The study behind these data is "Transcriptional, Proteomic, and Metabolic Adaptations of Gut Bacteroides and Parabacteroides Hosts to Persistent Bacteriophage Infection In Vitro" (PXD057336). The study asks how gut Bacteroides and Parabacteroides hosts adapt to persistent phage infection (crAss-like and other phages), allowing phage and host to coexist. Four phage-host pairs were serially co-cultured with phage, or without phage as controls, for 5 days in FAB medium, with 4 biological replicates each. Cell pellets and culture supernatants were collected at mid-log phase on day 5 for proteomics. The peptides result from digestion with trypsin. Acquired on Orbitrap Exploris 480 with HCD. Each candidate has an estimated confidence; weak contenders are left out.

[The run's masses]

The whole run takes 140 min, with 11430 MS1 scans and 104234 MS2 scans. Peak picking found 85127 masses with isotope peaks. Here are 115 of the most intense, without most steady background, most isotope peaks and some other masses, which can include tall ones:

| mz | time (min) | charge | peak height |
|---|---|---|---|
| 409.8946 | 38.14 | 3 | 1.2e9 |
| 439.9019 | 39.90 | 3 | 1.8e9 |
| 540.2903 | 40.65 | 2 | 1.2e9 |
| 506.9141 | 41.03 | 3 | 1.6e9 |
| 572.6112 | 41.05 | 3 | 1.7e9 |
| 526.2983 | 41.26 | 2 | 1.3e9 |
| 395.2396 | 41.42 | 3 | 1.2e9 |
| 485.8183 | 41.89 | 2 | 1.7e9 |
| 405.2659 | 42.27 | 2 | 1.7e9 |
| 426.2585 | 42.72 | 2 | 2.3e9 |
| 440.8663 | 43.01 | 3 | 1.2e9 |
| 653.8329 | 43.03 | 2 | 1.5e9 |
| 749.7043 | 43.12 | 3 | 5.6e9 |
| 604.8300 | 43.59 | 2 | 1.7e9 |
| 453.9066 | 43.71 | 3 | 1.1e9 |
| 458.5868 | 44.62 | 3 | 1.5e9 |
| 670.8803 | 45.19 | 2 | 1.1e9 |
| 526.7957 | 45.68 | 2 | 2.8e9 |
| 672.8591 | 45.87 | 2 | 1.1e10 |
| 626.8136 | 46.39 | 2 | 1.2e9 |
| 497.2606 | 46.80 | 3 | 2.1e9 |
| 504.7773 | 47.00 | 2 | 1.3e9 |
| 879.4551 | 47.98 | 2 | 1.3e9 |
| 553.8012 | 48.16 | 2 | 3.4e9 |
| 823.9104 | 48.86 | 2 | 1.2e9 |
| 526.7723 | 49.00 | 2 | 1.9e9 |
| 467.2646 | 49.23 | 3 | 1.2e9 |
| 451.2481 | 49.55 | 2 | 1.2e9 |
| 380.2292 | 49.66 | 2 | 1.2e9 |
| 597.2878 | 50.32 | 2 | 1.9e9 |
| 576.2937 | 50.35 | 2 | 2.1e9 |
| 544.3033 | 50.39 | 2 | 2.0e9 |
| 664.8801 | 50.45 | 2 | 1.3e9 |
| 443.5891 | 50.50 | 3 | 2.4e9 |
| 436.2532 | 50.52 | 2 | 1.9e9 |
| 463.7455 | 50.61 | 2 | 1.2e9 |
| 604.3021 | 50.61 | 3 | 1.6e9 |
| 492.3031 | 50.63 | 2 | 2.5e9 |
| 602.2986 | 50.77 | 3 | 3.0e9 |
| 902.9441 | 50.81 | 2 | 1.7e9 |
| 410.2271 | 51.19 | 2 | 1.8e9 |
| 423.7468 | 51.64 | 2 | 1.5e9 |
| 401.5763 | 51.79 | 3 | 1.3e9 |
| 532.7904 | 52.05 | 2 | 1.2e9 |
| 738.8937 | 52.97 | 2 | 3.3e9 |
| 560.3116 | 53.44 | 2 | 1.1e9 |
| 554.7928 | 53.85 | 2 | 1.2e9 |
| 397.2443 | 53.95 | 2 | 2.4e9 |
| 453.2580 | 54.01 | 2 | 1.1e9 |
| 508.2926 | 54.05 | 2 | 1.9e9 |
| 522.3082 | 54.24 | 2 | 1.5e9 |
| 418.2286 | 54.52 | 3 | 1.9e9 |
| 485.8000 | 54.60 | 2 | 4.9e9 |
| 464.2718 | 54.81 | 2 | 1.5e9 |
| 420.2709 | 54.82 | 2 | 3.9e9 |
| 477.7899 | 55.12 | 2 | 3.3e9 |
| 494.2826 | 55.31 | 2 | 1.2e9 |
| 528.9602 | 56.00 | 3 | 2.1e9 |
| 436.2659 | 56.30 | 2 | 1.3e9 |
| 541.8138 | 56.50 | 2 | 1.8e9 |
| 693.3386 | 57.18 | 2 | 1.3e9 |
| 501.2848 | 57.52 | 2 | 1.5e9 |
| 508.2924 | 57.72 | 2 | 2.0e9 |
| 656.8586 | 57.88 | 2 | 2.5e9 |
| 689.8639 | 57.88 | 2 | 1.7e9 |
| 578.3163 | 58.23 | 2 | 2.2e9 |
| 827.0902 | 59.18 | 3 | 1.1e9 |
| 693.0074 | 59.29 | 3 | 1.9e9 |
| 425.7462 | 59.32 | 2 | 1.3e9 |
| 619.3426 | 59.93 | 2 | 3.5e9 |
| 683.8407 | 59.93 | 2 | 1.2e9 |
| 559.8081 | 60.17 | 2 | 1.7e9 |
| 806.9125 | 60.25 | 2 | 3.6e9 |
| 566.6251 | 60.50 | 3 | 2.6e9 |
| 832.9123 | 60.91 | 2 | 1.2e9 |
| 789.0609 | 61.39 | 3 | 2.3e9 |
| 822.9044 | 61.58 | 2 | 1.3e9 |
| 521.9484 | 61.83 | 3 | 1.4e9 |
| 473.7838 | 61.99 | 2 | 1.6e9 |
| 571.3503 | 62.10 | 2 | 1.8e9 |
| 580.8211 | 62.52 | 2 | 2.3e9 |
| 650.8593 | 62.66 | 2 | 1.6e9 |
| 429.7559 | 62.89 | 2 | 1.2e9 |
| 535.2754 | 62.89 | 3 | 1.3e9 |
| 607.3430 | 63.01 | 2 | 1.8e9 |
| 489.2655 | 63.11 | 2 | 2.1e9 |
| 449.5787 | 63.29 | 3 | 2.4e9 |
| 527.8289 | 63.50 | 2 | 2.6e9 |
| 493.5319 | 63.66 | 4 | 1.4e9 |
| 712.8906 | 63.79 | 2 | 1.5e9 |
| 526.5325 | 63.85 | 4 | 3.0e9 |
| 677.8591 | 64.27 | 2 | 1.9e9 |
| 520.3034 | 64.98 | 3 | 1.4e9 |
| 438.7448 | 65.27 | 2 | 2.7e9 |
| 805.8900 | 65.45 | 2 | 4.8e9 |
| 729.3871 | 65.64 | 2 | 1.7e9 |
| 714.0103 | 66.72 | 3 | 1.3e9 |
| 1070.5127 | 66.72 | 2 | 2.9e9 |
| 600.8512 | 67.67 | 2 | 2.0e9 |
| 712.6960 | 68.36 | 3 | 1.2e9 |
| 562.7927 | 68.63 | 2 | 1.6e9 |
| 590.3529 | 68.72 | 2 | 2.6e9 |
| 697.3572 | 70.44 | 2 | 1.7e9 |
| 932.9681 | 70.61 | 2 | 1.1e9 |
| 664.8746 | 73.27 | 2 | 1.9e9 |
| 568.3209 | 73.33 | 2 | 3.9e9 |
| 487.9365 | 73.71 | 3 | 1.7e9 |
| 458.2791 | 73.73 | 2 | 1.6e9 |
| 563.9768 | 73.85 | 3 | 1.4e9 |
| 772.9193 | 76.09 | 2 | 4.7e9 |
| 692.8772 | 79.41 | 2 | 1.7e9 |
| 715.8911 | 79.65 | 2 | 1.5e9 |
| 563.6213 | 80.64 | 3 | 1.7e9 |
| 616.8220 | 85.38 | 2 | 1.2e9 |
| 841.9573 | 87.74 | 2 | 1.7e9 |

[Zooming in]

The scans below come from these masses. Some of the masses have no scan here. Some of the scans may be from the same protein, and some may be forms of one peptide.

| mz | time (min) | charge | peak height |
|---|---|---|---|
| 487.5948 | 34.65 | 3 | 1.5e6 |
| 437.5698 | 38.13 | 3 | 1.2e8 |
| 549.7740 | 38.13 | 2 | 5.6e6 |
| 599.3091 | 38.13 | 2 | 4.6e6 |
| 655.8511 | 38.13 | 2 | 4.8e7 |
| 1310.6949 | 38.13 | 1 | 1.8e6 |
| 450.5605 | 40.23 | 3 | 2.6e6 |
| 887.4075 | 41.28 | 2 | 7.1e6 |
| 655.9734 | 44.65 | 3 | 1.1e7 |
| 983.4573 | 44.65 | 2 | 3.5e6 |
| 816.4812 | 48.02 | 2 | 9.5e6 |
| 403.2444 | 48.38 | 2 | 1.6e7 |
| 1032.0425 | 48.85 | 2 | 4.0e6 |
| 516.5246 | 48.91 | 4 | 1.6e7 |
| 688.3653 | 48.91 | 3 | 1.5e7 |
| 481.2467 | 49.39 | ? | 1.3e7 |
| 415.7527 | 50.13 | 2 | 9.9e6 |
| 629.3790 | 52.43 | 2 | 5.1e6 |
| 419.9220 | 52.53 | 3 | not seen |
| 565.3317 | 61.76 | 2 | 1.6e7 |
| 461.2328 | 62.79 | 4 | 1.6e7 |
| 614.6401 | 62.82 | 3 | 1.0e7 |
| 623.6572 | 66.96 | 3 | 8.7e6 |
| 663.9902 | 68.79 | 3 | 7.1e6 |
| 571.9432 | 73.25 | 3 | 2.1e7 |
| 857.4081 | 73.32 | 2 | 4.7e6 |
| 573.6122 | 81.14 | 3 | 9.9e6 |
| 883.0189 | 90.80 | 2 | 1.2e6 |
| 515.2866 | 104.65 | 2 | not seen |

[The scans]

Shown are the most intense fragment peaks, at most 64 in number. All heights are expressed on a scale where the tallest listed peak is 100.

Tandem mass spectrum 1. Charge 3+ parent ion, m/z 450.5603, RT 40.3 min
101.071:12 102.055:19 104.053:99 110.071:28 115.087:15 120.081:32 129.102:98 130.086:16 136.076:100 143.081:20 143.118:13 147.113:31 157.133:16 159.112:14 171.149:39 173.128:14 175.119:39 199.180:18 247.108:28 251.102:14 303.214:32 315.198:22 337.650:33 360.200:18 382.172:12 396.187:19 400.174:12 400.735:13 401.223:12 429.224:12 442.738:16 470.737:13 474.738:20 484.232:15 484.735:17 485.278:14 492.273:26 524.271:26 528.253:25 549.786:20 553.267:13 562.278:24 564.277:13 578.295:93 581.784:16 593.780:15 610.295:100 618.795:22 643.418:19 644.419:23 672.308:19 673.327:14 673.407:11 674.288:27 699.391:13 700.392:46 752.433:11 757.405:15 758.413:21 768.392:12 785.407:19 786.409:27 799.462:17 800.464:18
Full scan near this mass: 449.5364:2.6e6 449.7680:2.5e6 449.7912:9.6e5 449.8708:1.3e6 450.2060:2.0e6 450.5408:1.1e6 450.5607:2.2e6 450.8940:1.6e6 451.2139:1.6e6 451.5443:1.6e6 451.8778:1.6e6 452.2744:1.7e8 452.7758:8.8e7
Shortlist:
* LGNKDIM(ox)AMQGR - fairly high
Source protein: Purine nucleoside phosphorylase (HMPREF2531_05269, A0A139KND5, Bacteroides intestinalis)
Peak assignments:
* 175.119 = y1
* 360.200 = y3
* 562.278 = y5
* 618.795 = y11++
* 143.118 = a2
* 101.071 = Q immonium
* 104.053 = M immonium

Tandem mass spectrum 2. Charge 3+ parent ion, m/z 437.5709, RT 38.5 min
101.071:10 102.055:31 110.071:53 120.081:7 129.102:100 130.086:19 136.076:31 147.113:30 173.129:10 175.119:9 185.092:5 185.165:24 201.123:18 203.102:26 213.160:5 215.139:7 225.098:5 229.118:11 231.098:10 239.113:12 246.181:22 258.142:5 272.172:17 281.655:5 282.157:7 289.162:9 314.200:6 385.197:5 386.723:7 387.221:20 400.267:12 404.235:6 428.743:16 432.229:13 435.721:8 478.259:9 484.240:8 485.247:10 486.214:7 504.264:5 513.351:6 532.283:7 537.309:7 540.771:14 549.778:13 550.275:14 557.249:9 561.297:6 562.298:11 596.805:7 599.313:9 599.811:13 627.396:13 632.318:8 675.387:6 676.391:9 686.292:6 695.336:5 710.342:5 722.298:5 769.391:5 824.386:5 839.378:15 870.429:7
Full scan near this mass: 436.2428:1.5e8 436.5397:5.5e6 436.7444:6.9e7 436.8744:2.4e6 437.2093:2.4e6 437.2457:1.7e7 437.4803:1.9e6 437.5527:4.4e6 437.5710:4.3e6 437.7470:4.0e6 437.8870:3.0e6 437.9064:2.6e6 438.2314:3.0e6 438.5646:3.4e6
Shortlist:
* IVEVTHEEVQK - high
Source protein: Purine nucleoside phosphorylase (HMPREF2531_05269, A0A139KND5, Bacteroides intestinalis)
Peak assignments:
* 147.113 = y1
* 632.318 = y5
* 769.391 = y6
* 385.197 = y6++
* 870.429 = y7
* 435.721 = y7++
* 485.247 = y8++
* 549.778 = y9++
* 599.313 = y10++
* 213.160 = b2
* 129.102 = y1-H2O
* 130.086 = y1-NH3
* 258.142 = y2-NH3
* 540.771 = y9-H2O++
* 185.165 = a2
* 101.071 = Q immonium
* 102.055 = E immonium
* 110.071 = H immonium
* 550.275 = y9++ isotope
* 599.811 = y10++ isotope

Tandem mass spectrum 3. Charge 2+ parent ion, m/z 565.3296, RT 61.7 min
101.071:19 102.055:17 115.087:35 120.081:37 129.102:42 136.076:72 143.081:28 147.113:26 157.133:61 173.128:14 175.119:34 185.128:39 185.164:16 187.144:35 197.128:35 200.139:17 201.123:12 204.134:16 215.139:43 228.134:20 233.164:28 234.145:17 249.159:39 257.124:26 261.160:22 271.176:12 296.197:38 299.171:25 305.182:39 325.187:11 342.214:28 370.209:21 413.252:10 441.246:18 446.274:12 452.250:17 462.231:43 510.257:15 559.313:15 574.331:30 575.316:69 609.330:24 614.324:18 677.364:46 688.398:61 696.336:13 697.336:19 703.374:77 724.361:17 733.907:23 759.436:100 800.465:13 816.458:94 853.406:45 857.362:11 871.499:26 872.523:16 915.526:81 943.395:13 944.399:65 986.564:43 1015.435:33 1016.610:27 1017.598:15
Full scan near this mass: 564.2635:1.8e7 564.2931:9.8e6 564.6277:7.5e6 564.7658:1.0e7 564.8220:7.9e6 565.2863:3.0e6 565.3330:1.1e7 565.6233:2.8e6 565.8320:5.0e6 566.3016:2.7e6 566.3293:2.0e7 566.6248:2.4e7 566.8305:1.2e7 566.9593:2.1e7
Shortlist:
* ITVLEQSLAR - fairly high
Source protein: Hydrophobic domain protein (HMPREF2531_01708, A0A139LL01, Bacteroides intestinalis)
Peak assignments:
* 175.119 = y1
* 446.274 = y4
* 574.331 = y5
* 703.374 = y6
* 816.458 = y7
* 915.526 = y8
* 215.139 = b2
* 342.214 = y3-NH3
* 197.128 = b2-H2O
* 296.197 = b3-H2O
* 187.144 = a2
* 101.071 = Q immonium
* 102.055 = E immonium
Another precursor seems to contribute: AAGGLAIIGTER, charge 2, m/z 564.82; its peaks: b2 143.081, b4 257.124, b5 370.209, b6 441.246, y4 462.231, y5 575.316, y6 688.398, y7 759.436, y8 872.523, y10 986.564

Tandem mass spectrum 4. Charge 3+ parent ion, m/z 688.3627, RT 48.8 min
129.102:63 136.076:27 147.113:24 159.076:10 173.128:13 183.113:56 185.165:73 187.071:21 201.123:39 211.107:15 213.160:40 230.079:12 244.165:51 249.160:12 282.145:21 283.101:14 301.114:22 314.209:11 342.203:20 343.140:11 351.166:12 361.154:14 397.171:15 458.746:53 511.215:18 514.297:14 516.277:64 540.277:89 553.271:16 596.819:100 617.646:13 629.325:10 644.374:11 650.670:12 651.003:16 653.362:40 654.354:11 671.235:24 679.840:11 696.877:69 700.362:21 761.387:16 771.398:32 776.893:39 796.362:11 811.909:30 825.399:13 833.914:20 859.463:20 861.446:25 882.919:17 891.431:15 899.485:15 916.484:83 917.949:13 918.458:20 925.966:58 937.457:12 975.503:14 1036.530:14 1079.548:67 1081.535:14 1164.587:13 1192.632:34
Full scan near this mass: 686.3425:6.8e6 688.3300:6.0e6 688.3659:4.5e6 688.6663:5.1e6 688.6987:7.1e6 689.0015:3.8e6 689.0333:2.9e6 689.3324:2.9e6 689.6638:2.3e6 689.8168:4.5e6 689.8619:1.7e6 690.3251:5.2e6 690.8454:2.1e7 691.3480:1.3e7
Relative to scan 2, this peptide measures about 752.38 Da heavier. Shared peaks include scan 2's b2 and y1. Moved by the same mass, divided by the ion's charge: scan 2's y6++ to 761.387 (y14++ here), y7++ to 811.909 (y15++ here), y8++ to 861.446 (y16++ here), y9++ to 925.966 (y17++ here), y10++ to 975.503 (y18++ here).
Shortlist:
* IVEVTHEEVQKAADAAQPK - high
Source protein: Purine nucleoside phosphorylase (HMPREF2531_05269, A0A139KND5, Bacteroides intestinalis)
Peak assignments:
* 147.113 = y1
* 244.165 = y2
* 514.297 = y5
* 629.325 = y6
* 700.362 = y7
* 771.398 = y8
* 899.485 = y9
* 761.387 = y14++
* 811.909 = y15++
* 861.446 = y16++
* 925.966 = y17++
* 617.646 = y17+++
* 975.503 = y18++
* 650.670 = y18+++
* 213.160 = b2
* 342.203 = b3
* 937.457 = b8
* 1036.530 = b9
* 1164.587 = b10
* 129.102 = y1-H2O
* 185.165 = a2
* 314.209 = a3
* 651.003 = y18+++ isotope

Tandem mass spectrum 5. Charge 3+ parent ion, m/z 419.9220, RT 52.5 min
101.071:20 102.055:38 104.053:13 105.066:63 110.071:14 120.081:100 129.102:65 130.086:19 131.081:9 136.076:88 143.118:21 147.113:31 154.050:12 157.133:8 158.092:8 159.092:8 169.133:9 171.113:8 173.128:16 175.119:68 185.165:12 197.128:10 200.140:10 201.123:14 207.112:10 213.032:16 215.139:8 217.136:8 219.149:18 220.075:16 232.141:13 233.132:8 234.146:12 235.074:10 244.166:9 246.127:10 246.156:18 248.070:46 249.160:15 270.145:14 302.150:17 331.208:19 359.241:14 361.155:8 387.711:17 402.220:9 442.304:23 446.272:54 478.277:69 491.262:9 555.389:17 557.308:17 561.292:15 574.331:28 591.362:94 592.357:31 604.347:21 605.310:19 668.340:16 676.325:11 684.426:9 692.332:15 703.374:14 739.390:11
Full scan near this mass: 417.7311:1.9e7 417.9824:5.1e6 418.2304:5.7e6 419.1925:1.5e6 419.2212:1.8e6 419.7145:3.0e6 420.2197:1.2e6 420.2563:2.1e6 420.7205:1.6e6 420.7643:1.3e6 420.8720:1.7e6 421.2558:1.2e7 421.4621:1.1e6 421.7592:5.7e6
Against scan 3, this peptide measures about 128.10 Da heavier. Recurring here: that scan's y1, y4, y5 and y6.
Shortlist:
* KITVLEQSLAR - high
Source protein: Hydrophobic domain protein (HMPREF2531_01708, A0A139LL01, Bacteroides intestinalis)
Peak assignments:
* 175.119 = y1
* 246.156 = y2
* 359.241 = y3
* 446.272 = y4
* 574.331 = y5
* 703.374 = y6
* 442.304 = b4
* 555.389 = b5
* 684.426 = b6
* 158.092 = y1-NH3
* 557.308 = y5-NH3
* 101.071 = Q immonium
* 102.055 = E immonium
Another precursor seems to contribute: SC(cam)LFVGR, charge 2, m/z 419.72; its peaks: y2 232.141, b2 248.070, y3 331.208, b3 361.155, y4 478.277, y5 591.362

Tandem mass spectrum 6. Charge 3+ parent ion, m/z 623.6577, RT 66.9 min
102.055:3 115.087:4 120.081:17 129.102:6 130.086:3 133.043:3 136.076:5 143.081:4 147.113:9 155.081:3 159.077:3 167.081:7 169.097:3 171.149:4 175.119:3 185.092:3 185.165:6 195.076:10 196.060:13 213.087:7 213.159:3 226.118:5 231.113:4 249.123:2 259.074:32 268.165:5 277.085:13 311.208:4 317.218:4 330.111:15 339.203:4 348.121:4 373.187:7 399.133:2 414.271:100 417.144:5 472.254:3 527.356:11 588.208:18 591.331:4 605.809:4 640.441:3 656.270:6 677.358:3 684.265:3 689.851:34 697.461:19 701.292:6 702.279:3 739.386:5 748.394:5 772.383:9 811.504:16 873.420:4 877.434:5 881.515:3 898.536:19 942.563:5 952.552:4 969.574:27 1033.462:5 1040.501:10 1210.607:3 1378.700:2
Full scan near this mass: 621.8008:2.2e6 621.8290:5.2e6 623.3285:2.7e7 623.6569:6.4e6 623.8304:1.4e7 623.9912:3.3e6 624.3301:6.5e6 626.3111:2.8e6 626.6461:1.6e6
Shortlist:
* AAFTVPAGIYEASASEKR as its M+1 isotope - high
Source protein: DUF4876 domain-containing protein (DWZ95_16440, A0A3E4KNU2, Bacteroides intestinalis)
Peak assignments:
* 175.119 = y1
* 677.358 = y6
* 748.394 = y7
* 877.434 = y8
* 1040.501 = y9
* 1210.607 = y11
* 605.809 = y11++
* 1378.700 = y13
* 689.851 = y13++
* 739.386 = y14++
* 143.081 = b2
* 373.187 = b4-H2O
* 472.254 = b5-H2O
* 115.087 = a2
* 102.055 = E immonium
* 120.081 = F immonium
* 136.076 = Y immonium

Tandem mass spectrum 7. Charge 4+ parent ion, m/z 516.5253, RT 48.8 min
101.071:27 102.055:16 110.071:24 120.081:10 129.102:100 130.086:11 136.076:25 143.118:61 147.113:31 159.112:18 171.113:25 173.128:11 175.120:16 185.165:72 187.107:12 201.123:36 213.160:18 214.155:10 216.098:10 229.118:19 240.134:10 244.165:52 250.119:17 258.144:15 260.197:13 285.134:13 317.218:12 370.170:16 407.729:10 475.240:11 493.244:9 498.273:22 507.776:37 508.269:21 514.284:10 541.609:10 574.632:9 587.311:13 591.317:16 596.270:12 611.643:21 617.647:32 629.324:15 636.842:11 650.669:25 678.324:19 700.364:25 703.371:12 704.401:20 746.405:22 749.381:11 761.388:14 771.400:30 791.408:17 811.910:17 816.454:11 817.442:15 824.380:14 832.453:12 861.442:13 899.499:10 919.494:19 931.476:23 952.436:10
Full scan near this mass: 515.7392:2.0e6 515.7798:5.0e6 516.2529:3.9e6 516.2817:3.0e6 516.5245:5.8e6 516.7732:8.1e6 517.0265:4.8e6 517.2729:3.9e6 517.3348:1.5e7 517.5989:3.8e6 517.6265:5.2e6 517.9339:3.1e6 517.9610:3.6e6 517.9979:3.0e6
The same neutral mass as scan 4, at another charge and at about the same time. Recurring here: that scan's y7, y8, y9, y14++, y15++, y16++, y17+++ and y18+++.
Shortlist:
* IVEVTHEEVQKAADAAQPK - high
Source protein: Purine nucleoside phosphorylase (HMPREF2531_05269, A0A139KND5, Bacteroides intestinalis)
Peak assignments:
* 147.113 = y1
* 244.165 = y2
* 629.324 = y6
* 700.364 = y7
* 771.400 = y8
* 899.499 = y9
* 514.284 = y10++
* 761.388 = y14++
* 811.910 = y15++
* 541.609 = y15+++
* 861.442 = y16++
* 574.632 = y16+++
* 617.647 = y17+++
* 650.669 = y18+++
* 213.160 = b2
* 129.102 = y1-H2O
* 130.086 = y1-NH3
* 185.165 = a2
* 101.071 = Q immonium
* 102.055 = E immonium
* 110.071 = H immonium

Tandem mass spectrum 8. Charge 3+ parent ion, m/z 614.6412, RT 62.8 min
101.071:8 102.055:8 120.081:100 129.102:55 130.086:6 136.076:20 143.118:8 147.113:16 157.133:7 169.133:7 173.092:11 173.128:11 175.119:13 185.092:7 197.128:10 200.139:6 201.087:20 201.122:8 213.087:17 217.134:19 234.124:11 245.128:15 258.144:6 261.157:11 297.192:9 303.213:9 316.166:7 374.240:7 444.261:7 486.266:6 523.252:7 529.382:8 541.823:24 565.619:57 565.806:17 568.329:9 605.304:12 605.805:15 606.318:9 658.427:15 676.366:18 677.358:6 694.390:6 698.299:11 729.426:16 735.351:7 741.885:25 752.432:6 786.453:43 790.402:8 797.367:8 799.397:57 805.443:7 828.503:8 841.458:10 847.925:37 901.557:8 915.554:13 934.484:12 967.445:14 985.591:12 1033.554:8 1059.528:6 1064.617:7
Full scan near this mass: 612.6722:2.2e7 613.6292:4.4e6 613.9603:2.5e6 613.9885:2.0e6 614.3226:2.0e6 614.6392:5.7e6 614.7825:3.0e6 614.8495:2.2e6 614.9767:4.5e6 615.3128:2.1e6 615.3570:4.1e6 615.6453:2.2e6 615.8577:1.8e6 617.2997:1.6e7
Shortlist:
* FPDMSEAYDKELIRK - high
Source protein: Purine nucleoside phosphorylase (HMPREF2531_05269, A0A139KND5, Bacteroides intestinalis)
Peak assignments:
* 147.113 = y1
* 303.213 = y2
* 529.382 = y4
* 658.427 = y5
* 901.557 = y7
* 1064.617 = y8
* 568.329 = y9++
* 676.366 = y11++
* 741.885 = y12++
* 799.397 = y13++
* 847.925 = y14++
* 565.619 = y14+++
* 245.128 = b2
* 129.102 = y1-H2O
* 130.086 = y1-NH3
* 200.139 = y3-NH3++
* 790.402 = y13-H2O++
* 217.134 = a2
* 102.055 = E immonium
* 120.081 = F immonium
* 136.076 = Y immonium
Another precursor seems to contribute: FPAKPLAMLGGK, charge 2, m/z 615.35; its peaks: y3 261.157, b3 316.166, y4 374.240, b4 444.261, y8 786.453, y10 985.591

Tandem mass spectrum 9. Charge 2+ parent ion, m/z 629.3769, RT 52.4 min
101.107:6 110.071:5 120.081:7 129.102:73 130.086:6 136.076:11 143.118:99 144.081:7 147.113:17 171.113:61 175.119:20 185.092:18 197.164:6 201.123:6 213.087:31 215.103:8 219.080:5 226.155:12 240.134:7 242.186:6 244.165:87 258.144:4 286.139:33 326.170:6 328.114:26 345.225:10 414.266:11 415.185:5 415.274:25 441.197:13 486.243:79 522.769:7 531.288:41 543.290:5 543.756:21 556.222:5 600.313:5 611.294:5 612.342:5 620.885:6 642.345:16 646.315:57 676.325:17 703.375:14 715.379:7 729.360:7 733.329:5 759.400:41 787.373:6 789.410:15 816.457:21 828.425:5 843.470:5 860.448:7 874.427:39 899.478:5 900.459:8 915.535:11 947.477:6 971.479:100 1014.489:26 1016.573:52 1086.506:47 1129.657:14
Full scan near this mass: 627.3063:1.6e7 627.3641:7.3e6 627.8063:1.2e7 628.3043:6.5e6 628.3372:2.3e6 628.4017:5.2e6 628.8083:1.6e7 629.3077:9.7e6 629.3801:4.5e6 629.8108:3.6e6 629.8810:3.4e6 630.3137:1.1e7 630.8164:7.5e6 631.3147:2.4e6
Compared with scan 3, this peptide measures about 128.09 Da heavier. Shared peaks include scan 3's y1, y6 and y7.
Shortlist:
* KITVLEQSLAR - fairly high
Source protein: Hydrophobic domain protein (HMPREF2531_01708, A0A139LL01, Bacteroides intestinalis)
Peak assignments:
* 175.119 = y1
* 703.375 = y6
* 816.457 = y7
* 1016.573 = y9
* 1129.657 = y10
* 242.186 = b2
* 101.107 = a1
Another precursor seems to contribute: AVDPDLDGEAVR, charge 2, m/z 628.81; its peaks: b2 171.113, b3 286.139, y3 345.225, y5 531.288, y6 646.315, y7 759.400, y8 874.427, y9 971.479, y10 1086.506

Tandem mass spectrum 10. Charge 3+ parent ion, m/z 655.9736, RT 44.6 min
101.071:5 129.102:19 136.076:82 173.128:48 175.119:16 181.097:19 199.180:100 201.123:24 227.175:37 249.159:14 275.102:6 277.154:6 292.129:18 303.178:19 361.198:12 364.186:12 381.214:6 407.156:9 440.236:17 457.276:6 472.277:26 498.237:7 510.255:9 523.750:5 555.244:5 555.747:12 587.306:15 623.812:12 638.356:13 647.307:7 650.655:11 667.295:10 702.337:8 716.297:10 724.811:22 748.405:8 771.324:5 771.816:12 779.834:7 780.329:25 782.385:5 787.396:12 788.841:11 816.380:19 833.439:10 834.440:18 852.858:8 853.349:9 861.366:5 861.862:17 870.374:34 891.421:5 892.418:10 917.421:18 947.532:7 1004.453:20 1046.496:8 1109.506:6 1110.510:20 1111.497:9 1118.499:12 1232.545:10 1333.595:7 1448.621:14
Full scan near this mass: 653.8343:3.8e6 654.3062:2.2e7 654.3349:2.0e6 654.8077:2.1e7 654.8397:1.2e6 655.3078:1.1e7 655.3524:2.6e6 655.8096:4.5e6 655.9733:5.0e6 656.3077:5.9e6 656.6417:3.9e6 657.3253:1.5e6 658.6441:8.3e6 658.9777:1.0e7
Shortlist:
* IIYQDTNNSTNDFHQR - high
Source protein: DUF4876 domain-containing protein (DWZ95_16440, A0A3E4KNU2, Bacteroides intestinalis)
Peak assignments:
* 175.119 = y1
* 303.178 = y2
* 440.236 = y3
* 587.306 = y4
* 702.337 = y5
* 816.380 = y6
* 917.421 = y7
* 1004.453 = y8
* 1118.499 = y9
* 1232.545 = y10
* 1333.595 = y11
* 667.295 = y11++
* 1448.621 = y12
* 724.811 = y12++
* 788.841 = y13++
* 870.374 = y14++
* 227.175 = b2
* 716.297 = y12-NH3++
* 779.834 = y13-H2O++
* 780.329 = y13-NH3++
* 861.366 = y14-H2O++
* 861.862 = y14-NH3++
* 199.180 = a2
* 249.159 = internal IY-CO
* 277.154 = internal IY
* 292.129 = internal YQ
* 407.156 = internal YQD
* 101.071 = Q immonium
* 136.076 = Y immonium

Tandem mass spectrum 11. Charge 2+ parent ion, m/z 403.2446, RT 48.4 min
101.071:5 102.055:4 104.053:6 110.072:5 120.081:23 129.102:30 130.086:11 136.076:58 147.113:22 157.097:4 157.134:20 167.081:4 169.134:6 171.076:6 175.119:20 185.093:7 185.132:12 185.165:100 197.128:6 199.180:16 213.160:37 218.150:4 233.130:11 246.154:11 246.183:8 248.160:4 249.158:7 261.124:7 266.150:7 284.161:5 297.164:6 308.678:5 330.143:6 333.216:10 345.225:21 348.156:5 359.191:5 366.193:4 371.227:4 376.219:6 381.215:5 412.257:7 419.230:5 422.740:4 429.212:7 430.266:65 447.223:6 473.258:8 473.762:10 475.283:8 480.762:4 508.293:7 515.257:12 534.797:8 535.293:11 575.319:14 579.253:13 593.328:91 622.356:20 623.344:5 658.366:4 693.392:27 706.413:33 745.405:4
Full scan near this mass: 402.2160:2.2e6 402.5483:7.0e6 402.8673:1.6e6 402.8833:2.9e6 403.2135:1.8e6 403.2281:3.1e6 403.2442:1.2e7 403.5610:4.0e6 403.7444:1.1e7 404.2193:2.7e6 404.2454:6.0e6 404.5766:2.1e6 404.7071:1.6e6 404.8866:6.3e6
Shortlist:
* VLYPSVK - high
Source protein: Hydrophobic domain protein (HMPREF2531_01708, A0A139LL01, Bacteroides intestinalis)
Peak assignments:
* 147.113 = y1
* 246.183 = y2
* 333.216 = y3
* 430.266 = y4
* 593.328 = y5
* 297.164 = y5++
* 706.413 = y6
* 213.160 = b2
* 376.219 = b3
* 129.102 = y1-H2O
* 130.086 = y1-NH3
* 412.257 = y4-H2O
* 575.319 = y5-H2O
* 185.165 = a2
* 157.097 = internal PS-CO
* 167.081 = internal PS-H2O
* 185.093 = internal PS
* 233.130 = internal YP-CO
* 261.124 = internal YP
* 266.150 = internal PSV-H2O
* 284.161 = internal PSV
* 330.143 = internal YPS-H2O
* 348.156 = internal YPS
* 447.223 = internal YPSV
* 136.076 = Y immonium

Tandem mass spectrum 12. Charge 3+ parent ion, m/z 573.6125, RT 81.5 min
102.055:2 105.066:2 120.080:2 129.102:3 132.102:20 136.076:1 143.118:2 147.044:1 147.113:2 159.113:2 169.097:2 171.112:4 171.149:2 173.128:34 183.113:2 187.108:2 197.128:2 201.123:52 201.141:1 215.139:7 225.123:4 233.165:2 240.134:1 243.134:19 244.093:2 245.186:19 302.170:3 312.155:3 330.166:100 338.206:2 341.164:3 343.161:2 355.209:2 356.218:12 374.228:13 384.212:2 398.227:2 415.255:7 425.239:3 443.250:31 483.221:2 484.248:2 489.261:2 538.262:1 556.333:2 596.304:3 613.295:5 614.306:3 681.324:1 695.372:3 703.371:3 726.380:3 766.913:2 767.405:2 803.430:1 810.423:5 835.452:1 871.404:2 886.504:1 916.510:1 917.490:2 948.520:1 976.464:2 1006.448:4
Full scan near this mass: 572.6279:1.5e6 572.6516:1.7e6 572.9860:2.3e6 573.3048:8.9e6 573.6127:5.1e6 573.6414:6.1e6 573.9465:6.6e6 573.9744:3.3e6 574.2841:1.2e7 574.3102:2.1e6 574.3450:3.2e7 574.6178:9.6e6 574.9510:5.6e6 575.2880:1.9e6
Shortlist:
* IGTVGDAESYIEEHAK - medium
Peak assignments:
* 147.113 = y1
* 355.209 = y3
* 484.248 = y4
* 613.295 = y5
* 726.380 = y6
* 976.464 = y8
* 171.112 = b2
* 614.306 = b7
* 129.102 = y1-H2O
* 201.123 = y2-NH3
* 596.304 = b7-H2O
* 143.118 = a2
* 102.055 = E immonium
* 136.076 = Y immonium

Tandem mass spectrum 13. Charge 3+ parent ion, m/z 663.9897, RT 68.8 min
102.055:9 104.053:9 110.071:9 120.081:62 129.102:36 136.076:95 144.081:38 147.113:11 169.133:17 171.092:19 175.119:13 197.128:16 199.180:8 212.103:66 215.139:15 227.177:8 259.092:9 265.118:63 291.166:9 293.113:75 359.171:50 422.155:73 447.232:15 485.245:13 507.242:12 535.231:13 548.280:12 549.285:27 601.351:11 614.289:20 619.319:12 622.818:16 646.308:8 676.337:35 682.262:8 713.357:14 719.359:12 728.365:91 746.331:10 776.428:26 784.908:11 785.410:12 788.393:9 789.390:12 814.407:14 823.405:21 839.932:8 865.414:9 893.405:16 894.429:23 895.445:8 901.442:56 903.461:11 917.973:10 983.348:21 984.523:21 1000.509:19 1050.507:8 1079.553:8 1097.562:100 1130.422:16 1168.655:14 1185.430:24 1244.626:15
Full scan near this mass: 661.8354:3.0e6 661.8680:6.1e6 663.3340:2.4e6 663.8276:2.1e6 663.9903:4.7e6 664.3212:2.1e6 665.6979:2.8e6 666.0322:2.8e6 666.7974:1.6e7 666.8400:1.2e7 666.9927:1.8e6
Shortlist:
* YEEIPNFPVSTVEGHSGK - high
Source protein: Purine nucleoside phosphorylase (HMPREF2531_05269, A0A139KND5, Bacteroides intestinalis)
Peak assignments:
* 147.113 = y1
* 291.166 = y3
* 485.245 = y5
* 614.289 = y6
* 713.357 = y7
* 814.407 = y8
* 901.442 = y9
* 1000.509 = y10
* 1097.562 = y11
* 549.285 = y11++
* 1244.626 = y12
* 622.818 = y12++
* 728.365 = y14++
* 784.908 = y15++
* 293.113 = b2
* 422.155 = b3
* 746.331 = b6
* 893.405 = b7
* 129.102 = y1-H2O
* 1079.553 = y11-H2O
* 719.359 = y14-H2O++
* 265.118 = a2
* 865.414 = a7
* 169.133 = internal PV-CO
* 197.128 = internal PV
* 212.103 = internal PN
* 259.092 = internal EE
* 359.171 = internal PNF
* 102.055 = E immonium
* 110.071 = H immonium
* 120.081 = F immonium
* 136.076 = Y immonium
* 785.410 = y15++ isotope
Another precursor seems to contribute: GVGVLSREDAIAFGATGGTGR, charge 3, m/z 664.35; its peaks: y1 175.119, y5 447.232, y6 548.280, y7 619.319, y8 676.337, y9 823.405

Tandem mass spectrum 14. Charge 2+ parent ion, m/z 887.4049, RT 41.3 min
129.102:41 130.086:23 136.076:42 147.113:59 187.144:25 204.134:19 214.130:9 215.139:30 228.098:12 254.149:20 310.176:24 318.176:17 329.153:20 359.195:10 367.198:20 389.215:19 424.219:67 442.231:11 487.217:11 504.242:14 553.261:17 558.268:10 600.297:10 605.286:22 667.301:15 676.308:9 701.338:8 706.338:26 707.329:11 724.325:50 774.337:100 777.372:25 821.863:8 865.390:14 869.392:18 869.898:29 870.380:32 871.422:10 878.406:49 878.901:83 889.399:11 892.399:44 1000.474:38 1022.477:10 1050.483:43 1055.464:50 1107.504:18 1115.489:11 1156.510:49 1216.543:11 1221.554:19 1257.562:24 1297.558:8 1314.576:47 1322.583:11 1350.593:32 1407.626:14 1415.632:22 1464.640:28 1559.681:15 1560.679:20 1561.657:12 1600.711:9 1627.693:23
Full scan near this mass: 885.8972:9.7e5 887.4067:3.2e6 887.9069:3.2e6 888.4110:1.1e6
Shortlist:
* LTGSTGTTYDATTDANGK - high
Source protein: DUF4876 domain-containing protein (DWZ95_16440, A0A3E4KNU2, Bacteroides intestinalis)
Peak assignments:
* 147.113 = y1
* 204.134 = y2
* 318.176 = y3
* 389.215 = y4
* 504.242 = y5
* 605.286 = y6
* 706.338 = y7
* 777.372 = y8
* 892.399 = y9
* 1055.464 = y10
* 1156.510 = y11
* 1257.562 = y12
* 1314.576 = y13
* 1415.632 = y14
* 1559.681 = y16
* 215.139 = b2
* 359.195 = b4
* 1627.693 = b17
* 129.102 = y1-H2O
* 130.086 = y1-NH3
* 487.217 = y5-NH3
* 1297.558 = y13-NH3
* 821.863 = y17-H2O++
* 254.149 = b3-H2O
* 442.231 = b5-H2O
* 600.297 = b7-H2O
* 701.338 = b8-H2O
* 1050.483 = b11-H2O
* 187.144 = a2
* 878.406 = p-H2O++
* 878.901 = p-NH3++
* 136.076 = Y immonium
* 1560.679 = y16 isotope

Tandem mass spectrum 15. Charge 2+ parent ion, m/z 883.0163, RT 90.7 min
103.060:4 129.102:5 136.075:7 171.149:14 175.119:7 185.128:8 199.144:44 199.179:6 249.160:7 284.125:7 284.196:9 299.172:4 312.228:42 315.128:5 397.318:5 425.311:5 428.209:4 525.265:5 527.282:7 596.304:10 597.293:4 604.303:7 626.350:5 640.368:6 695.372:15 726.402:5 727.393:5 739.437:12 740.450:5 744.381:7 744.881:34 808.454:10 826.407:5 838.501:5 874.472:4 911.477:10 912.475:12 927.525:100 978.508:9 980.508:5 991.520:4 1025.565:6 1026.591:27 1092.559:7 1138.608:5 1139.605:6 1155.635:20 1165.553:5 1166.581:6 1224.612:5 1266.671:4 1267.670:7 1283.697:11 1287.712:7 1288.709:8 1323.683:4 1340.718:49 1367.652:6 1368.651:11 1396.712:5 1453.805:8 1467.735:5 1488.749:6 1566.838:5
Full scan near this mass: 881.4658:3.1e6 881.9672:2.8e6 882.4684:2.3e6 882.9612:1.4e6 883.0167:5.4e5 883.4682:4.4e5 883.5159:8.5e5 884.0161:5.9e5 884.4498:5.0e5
Shortlist:
* VVLIGQEVPEASIAIAR - high
Source protein: Hydrophobic domain protein (HMPREF2531_01708, A0A139LL01, Bacteroides intestinalis)
Peak assignments:
* 175.119 = y1
* 927.525 = y9
* 1026.591 = y10
* 1155.635 = y11
* 1283.697 = y12
* 1340.718 = y13
* 1453.805 = y14
* 199.144 = b2
* 312.228 = b3
* 425.311 = b4
* 739.437 = b7
* 838.501 = b8
* 1138.608 = y11-NH3
* 1266.671 = y12-NH3
* 1323.683 = y13-NH3
* 171.149 = a2
* 397.318 = a4
* 185.128 = internal IA
* 284.196 = internal LIG
* 299.172 = internal IGQ
* 315.128 = internal GQE
* 1139.605 = y11-NH3 isotope

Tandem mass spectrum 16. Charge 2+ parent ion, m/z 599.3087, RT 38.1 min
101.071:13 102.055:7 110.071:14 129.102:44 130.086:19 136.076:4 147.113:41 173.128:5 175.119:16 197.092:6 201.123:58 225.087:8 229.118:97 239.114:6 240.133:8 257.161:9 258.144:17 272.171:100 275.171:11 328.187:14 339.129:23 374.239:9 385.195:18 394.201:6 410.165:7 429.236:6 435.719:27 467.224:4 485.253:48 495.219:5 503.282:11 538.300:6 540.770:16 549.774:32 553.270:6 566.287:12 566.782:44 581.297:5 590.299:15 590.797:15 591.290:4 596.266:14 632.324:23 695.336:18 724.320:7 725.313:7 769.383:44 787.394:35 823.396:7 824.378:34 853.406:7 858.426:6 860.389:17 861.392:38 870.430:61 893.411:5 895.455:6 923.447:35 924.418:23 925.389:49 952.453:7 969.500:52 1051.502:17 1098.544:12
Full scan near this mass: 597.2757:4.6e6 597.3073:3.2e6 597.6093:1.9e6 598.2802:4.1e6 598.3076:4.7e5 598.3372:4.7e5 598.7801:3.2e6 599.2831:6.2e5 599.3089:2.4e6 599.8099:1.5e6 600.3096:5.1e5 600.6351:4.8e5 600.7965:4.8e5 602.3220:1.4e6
Compared with scan 2, this peptide measures about 113.09 Da lighter. The two peak together, so the shorter may have broken off the longer in the ion source. Recurring here: scan 2's y1, y5, y6, y6++, y7, y7++, y8++ and y9++.
Shortlist:
* VEVTHEEVQK - high
Source protein: Purine nucleoside phosphorylase (HMPREF2531_05269, A0A139KND5, Bacteroides intestinalis)
Peak assignments:
* 147.113 = y1
* 275.171 = y2
* 374.239 = y3
* 503.282 = y4
* 632.324 = y5
* 769.383 = y6
* 385.195 = y6++
* 870.430 = y7
* 435.719 = y7++
* 969.500 = y8
* 485.253 = y8++
* 1098.544 = y9
* 549.774 = y9++
* 229.118 = b2
* 328.187 = b3
* 429.236 = b4
* 566.287 = b5
* 695.336 = b6
* 824.378 = b7
* 923.447 = b8
* 1051.502 = b9
* 129.102 = y1-H2O
* 130.086 = y1-NH3
* 257.161 = y2-H2O
* 258.144 = y2-NH3
* 853.406 = y7-NH3
* 540.770 = y9-H2O++
* 201.123 = a2
* 538.300 = a5
* 895.455 = a8
* 590.299 = p-H2O++
* 590.797 = p-NH3++
* 239.114 = internal TH
* 467.224 = internal EVTH
* 495.219 = internal HEEV
* 101.071 = Q immonium
* 102.055 = E immonium
* 110.071 = H immonium

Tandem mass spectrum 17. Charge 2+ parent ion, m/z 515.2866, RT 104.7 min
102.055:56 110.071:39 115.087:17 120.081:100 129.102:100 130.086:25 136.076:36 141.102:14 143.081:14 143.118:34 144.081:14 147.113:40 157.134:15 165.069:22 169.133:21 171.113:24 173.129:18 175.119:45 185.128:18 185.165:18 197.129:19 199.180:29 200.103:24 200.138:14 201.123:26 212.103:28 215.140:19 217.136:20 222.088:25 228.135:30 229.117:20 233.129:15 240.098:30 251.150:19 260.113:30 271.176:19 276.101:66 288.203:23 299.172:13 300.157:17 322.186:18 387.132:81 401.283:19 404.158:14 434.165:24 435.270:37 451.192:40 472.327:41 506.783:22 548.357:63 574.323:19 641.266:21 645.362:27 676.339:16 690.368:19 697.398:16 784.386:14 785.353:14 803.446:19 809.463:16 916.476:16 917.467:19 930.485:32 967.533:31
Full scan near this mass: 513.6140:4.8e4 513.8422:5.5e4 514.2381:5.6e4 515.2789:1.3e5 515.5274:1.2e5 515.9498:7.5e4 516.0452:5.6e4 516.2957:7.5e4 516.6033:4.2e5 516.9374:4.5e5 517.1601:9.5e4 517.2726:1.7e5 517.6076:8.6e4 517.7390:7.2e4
Shortlist: unassigned

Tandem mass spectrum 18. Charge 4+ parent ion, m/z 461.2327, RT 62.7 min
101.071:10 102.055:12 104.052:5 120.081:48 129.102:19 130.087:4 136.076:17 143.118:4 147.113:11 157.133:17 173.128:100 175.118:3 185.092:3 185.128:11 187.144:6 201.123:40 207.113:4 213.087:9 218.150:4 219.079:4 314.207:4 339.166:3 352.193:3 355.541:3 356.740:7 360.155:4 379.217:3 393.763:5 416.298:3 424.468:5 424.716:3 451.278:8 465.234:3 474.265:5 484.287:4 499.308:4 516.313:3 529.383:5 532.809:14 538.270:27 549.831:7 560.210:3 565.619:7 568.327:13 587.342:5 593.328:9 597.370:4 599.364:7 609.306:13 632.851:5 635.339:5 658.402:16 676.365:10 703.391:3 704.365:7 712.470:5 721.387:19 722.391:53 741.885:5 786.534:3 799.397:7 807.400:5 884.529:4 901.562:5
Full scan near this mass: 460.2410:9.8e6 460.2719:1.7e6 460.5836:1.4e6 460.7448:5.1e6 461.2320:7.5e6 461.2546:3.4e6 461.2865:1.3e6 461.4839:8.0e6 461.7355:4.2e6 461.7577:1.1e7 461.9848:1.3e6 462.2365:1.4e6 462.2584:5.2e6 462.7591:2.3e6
Same neutral mass as scan 8, in a different charge state and at about the same time. Shared peaks include that scan's y1, y4, y9++, y11++, y12++, y13++ and y14+++.
Shortlist:
* FPDMSEAYDKELIRK - high
Source protein: Purine nucleoside phosphorylase (HMPREF2531_05269, A0A139KND5, Bacteroides intestinalis)
Peak assignments:
* 147.113 = y1
* 416.298 = y3
* 529.383 = y4
* 393.763 = y6++
* 451.278 = y7++
* 532.809 = y8++
* 355.541 = y8+++
* 568.327 = y9++
* 379.217 = y9+++
* 632.851 = y10++
* 676.365 = y11++
* 741.885 = y12++
* 799.397 = y13++
* 565.619 = y14+++
* 424.468 = y14++++
* 360.155 = b3
* 129.102 = y1-H2O
* 130.087 = y1-NH3
* 884.529 = y7-NH3
* 102.055 = E immonium
* 104.052 = M immonium
* 120.081 = F immonium
* 136.076 = Y immonium
* 424.716 = y14++++ isotope
Another precursor seems to contribute: TVLAPM(ox)FK, charge 2, m/z 461.76; its peaks: b2 201.123, b3 314.207, y4 538.270, y5 609.306, y6 722.391

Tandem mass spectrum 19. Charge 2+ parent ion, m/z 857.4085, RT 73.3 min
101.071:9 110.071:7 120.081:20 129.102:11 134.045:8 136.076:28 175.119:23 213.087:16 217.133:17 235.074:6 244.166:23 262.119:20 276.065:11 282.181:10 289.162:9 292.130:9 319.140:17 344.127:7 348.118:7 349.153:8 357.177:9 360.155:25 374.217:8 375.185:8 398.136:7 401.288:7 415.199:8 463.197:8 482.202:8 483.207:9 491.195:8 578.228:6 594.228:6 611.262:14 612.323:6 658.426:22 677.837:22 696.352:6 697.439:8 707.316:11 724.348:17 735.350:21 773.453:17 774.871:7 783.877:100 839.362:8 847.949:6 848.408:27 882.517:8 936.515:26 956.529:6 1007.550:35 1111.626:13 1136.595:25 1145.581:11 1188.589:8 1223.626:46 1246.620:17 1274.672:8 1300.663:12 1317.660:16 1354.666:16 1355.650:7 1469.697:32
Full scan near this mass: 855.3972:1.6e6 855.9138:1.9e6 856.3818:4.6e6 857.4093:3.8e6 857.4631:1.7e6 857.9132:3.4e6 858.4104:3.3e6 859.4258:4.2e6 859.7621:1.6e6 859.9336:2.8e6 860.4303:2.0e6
Relative to scan 18, the neutral mass is about 128.10 Da lighter. Shared peaks include that scan's b3. Shifted by that mass, divided by the ion's charge: that scan's y4 to 401.288 (y3 here), y12++ to 677.837 (y11++ here), y13++ to 735.350 (y12++ here).
Shortlist:
* FPDMSEAYDKELIR - high
Source protein: Purine nucleoside phosphorylase (HMPREF2531_05269, A0A139KND5, Bacteroides intestinalis)
Peak assignments:
* 175.119 = y1
* 401.288 = y3
* 658.426 = y5
* 773.453 = y6
* 936.515 = y7
* 1007.550 = y8
* 1136.595 = y9
* 1223.626 = y10
* 1354.666 = y11
* 677.837 = y11++
* 1469.697 = y12
* 735.350 = y12++
* 783.877 = y13++
* 360.155 = b3
* 491.195 = b4
* 578.228 = b5
* 774.871 = y13-H2O++
* 217.133 = a2
* 463.197 = a4
* 848.408 = p-H2O++
* 213.087 = internal PD
* 344.127 = internal PDM
* 120.081 = F immonium
* 136.076 = Y immonium
Another precursor seems to contribute: M(ox)SYATSDENIVEAIR, charge 2, m/z 857.90; its peaks: b2 235.074, b3 398.136, y10 1145.581, y11 1246.620, y12 1317.660

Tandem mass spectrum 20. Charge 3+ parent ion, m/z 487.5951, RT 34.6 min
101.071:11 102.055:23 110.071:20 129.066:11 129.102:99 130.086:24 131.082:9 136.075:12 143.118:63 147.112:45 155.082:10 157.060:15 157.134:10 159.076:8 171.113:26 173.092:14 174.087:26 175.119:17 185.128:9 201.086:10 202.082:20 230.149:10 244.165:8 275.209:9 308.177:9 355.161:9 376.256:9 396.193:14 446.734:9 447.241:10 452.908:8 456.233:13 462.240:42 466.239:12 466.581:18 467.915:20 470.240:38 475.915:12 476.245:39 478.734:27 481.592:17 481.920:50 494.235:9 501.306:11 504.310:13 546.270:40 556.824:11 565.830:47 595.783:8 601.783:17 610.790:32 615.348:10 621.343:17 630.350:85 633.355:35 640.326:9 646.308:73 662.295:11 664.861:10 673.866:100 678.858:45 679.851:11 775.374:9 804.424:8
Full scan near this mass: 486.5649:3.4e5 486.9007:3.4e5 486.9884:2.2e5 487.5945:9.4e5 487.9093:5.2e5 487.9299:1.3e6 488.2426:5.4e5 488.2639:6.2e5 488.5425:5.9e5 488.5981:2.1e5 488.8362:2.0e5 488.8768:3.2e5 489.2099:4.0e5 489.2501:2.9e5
Shortlist:
* NSEERLVEQTKK - high
Source protein: Hydrophobic domain protein (HMPREF2531_01708, A0A139LL01, Bacteroides intestinalis)
Peak assignments:
* 147.112 = y1
* 275.209 = y2
* 376.256 = y3
* 504.310 = y4
* 633.355 = y5
* 501.306 = y8++
* 565.830 = y9++
* 630.350 = y10++
* 673.866 = y11++
* 202.082 = b2
* 129.102 = y1-H2O
* 130.086 = y1-NH3
* 615.348 = y5-H2O
* 308.177 = y5-H2O++
* 556.824 = y9-H2O++
* 621.343 = y10-H2O++
* 664.861 = y11-H2O++
* 174.087 = a2
* 481.592 = p-H2O+++
* 481.920 = p-NH3+++
* 101.071 = Q immonium
* 102.055 = E immonium

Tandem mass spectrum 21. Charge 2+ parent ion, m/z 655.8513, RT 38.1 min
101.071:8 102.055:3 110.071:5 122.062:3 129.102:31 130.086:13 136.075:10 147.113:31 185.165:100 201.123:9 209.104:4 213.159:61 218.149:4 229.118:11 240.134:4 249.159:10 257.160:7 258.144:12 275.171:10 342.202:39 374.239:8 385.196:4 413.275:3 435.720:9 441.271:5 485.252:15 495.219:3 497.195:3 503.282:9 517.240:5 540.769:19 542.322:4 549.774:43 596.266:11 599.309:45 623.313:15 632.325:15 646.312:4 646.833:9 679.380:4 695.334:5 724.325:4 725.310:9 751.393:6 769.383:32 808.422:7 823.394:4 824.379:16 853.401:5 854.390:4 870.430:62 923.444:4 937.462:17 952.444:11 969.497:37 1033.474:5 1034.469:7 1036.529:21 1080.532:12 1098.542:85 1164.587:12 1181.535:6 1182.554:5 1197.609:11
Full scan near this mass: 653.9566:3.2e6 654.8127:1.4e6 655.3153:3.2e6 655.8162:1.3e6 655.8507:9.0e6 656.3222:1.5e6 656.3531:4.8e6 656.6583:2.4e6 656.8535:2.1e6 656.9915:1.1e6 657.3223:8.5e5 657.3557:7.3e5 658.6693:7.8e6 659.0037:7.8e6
The same neutral mass as scan 2, in a different charge state and at about the same time. Shared peaks include scan 2's y5, y6, y6++, y7, y7++, y8++, y9++ and y10++.
Shortlist:
* IVEVTHEEVQK - high
Source protein: Purine nucleoside phosphorylase (HMPREF2531_05269, A0A139KND5, Bacteroides intestinalis)
Peak assignments:
* 147.113 = y1
* 275.171 = y2
* 374.239 = y3
* 503.282 = y4
* 632.325 = y5
* 769.383 = y6
* 385.196 = y6++
* 870.430 = y7
* 435.720 = y7++
* 969.497 = y8
* 485.252 = y8++
* 1098.542 = y9
* 549.774 = y9++
* 1197.609 = y10
* 599.309 = y10++
* 213.159 = b2
* 342.202 = b3
* 441.271 = b4
* 542.322 = b5
* 679.380 = b6
* 808.422 = b7
* 937.462 = b8
* 1036.529 = b9
* 1164.587 = b10
* 129.102 = y1-H2O
* 130.086 = y1-NH3
* 257.160 = y2-H2O
* 258.144 = y2-NH3
* 853.401 = y7-NH3
* 1080.532 = y9-H2O
* 540.769 = y9-H2O++
* 185.165 = a2
* 413.275 = a4
* 201.123 = internal VT
* 229.118 = internal VE
* 495.219 = internal HEEV
* 497.195 = internal THEE
* 101.071 = Q immonium
* 102.055 = E immonium
* 110.071 = H immonium

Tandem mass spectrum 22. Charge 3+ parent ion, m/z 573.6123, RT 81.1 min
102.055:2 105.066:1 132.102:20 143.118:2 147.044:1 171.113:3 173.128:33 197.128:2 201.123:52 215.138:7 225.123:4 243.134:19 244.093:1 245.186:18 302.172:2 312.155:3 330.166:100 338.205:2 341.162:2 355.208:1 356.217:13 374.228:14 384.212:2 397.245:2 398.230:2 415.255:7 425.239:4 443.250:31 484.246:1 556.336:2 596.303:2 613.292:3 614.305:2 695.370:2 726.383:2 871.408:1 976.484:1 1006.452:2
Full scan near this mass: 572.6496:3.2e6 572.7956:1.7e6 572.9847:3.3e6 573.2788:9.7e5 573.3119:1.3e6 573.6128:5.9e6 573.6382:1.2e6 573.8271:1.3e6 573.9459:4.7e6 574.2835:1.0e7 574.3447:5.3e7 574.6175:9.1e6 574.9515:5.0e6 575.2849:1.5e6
Shortlist:
* IGTVGDAESYIEEHAK - low
Peak assignments:
* 355.208 = y3
* 484.246 = y4
* 613.292 = y5
* 726.383 = y6
* 976.484 = y8
* 171.113 = b2
* 614.305 = b7
* 201.123 = y2-NH3
* 596.303 = b7-H2O
* 143.118 = a2
* 102.055 = E immonium

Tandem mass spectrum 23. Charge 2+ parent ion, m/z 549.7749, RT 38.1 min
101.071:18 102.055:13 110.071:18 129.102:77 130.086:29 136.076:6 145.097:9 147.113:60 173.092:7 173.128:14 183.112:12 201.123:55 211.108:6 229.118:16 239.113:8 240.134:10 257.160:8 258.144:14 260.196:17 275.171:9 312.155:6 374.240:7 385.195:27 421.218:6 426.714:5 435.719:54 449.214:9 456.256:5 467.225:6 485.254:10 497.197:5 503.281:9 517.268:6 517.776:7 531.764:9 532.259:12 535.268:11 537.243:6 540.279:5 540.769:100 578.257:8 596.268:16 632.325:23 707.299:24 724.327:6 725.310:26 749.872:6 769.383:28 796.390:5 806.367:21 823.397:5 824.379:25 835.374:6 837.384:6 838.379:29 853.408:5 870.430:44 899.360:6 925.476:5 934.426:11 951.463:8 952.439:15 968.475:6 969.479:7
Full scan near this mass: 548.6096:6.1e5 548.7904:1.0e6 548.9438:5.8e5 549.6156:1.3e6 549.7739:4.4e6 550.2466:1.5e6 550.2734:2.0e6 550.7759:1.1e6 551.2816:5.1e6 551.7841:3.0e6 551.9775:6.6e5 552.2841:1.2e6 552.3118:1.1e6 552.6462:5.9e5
Against scan 16, the neutral mass is about 99.07 Da lighter. The two peak together, so the shorter may have broken off the longer in the ion source. Shared peaks include that scan's y3, y4, y5, y6, y6++, y7, y7++ and y8++. Moved by the same mass: scan 16's b3 to 229.118 (b2 here), b5 to 467.225 (b4 here), b6 to 596.268 (b5 here), b7 to 725.310 (b6 here), b8 to 824.379 (b7 here).
Shortlist:
* EVTHEEVQK - high
Source protein: Purine nucleoside phosphorylase (HMPREF2531_05269, A0A139KND5, Bacteroides intestinalis)
Peak assignments:
* 147.113 = y1
* 275.171 = y2
* 374.240 = y3
* 503.281 = y4
* 632.325 = y5
* 769.383 = y6
* 385.195 = y6++
* 870.430 = y7
* 435.719 = y7++
* 485.254 = y8++
* 229.118 = b2
* 467.225 = b4
* 596.268 = b5
* 725.310 = b6
* 824.379 = b7
* 952.439 = b8
* 129.102 = y1-H2O
* 130.086 = y1-NH3
* 257.160 = y2-H2O
* 258.144 = y2-NH3
* 853.408 = y7-NH3
* 426.714 = y7-H2O++
* 211.108 = b2-H2O
* 312.155 = b3-H2O
* 449.214 = b4-H2O
* 578.257 = b5-H2O
* 707.299 = b6-H2O
* 806.367 = b7-H2O
* 934.426 = b8-H2O
* 102.055 = a1
* 201.123 = a2
* 540.769 = p-H2O++
* 239.113 = internal TH
* 497.197 = internal THEE
* 101.071 = Q immonium
* 110.071 = H immonium

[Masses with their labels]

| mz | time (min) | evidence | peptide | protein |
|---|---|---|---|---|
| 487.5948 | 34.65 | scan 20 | NSEERLVEQTKK | Hydrophobic domain protein (A0A139LL01) |
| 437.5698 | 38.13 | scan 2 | IVEVTHEEVQK | Purine nucleoside phosphorylase (A0A139KND5) |
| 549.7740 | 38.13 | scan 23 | EVTHEEVQK | Purine nucleoside phosphorylase (A0A139KND5) |
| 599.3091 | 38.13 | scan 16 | VEVTHEEVQK | Purine nucleoside phosphorylase (A0A139KND5) |
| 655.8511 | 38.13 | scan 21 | IVEVTHEEVQK | Purine nucleoside phosphorylase (A0A139KND5) |
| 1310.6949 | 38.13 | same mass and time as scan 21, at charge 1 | IVEVTHEEVQK | Purine nucleoside phosphorylase (A0A139KND5) |
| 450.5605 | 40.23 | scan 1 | LGNKDIM(ox)AMQGR | Purine nucleoside phosphorylase (A0A139KND5) |
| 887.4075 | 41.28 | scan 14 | LTGSTGTTYDATTDANGK | DUF4876 domain-containing protein (A0A3E4KNU2) |
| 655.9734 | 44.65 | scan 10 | IIYQDTNNSTNDFHQR | DUF4876 domain-containing protein (A0A3E4KNU2) |
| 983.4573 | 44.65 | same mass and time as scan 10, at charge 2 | IIYQDTNNSTNDFHQR | DUF4876 domain-containing protein (A0A3E4KNU2) |
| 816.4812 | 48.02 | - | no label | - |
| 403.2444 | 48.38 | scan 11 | VLYPSVK | Hydrophobic domain protein (A0A139LL01) |
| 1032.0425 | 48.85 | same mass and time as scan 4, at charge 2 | IVEVTHEEVQKAADAAQPK | Purine nucleoside phosphorylase (A0A139KND5) |
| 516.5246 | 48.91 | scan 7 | IVEVTHEEVQKAADAAQPK | Purine nucleoside phosphorylase (A0A139KND5) |
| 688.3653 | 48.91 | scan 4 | IVEVTHEEVQKAADAAQPK | Purine nucleoside phosphorylase (A0A139KND5) |
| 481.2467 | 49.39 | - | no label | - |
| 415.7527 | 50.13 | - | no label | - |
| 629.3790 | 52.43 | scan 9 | KITVLEQSLAR | Hydrophobic domain protein (A0A139LL01) |
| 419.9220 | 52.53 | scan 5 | KITVLEQSLAR | Hydrophobic domain protein (A0A139LL01) |
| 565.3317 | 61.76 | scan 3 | ITVLEQSLAR | Hydrophobic domain protein (A0A139LL01) |
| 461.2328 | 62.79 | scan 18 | FPDMSEAYDKELIRK | Purine nucleoside phosphorylase (A0A139KND5) |
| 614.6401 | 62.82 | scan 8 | FPDMSEAYDKELIRK | Purine nucleoside phosphorylase (A0A139KND5) |
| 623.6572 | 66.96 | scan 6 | AAFTVPAGIYEASASEKR as its M+1 isotope | DUF4876 domain-containing protein (A0A3E4KNU2) |
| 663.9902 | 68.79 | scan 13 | YEEIPNFPVSTVEGHSGK | Purine nucleoside phosphorylase (A0A139KND5) |
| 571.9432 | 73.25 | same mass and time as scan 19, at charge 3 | FPDMSEAYDKELIR | Purine nucleoside phosphorylase (A0A139KND5) |
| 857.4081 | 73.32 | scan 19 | FPDMSEAYDKELIR | Purine nucleoside phosphorylase (A0A139KND5) |
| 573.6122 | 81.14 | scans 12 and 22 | IGTVGDAESYIEEHAK (uncertain) | - |
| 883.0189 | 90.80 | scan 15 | VVLIGQEVPEASIAIAR | Hydrophobic domain protein (A0A139LL01) |
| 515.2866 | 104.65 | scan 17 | no label | - |

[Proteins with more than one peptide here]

- Scans 1, 2, 4, 7, 8, 13, 16, 18, 19, 21 and 23: 8 peptides of Purine nucleoside phosphorylase (HMPREF2531_05269, A0A139KND5, Bacteroides intestinalis). These scans cover residues 45-62, 68-79, 150-164 and 239-257 of its 269 residues.
- Scans 3, 5, 9, 11, 15 and 20: 5 peptides of Hydrophobic domain protein (HMPREF2531_01708, A0A139LL01, Bacteroides intestinalis). These scans cover residues 300-316, 356-377 and 394-400 of its 457 residues.
- Scans 6, 10 and 14: 3 peptides of DUF4876 domain-containing protein (DWZ95_16440, A0A3E4KNU2, Bacteroides intestinalis). These scans cover residues 55-90 and 420-435 of its 442 residues.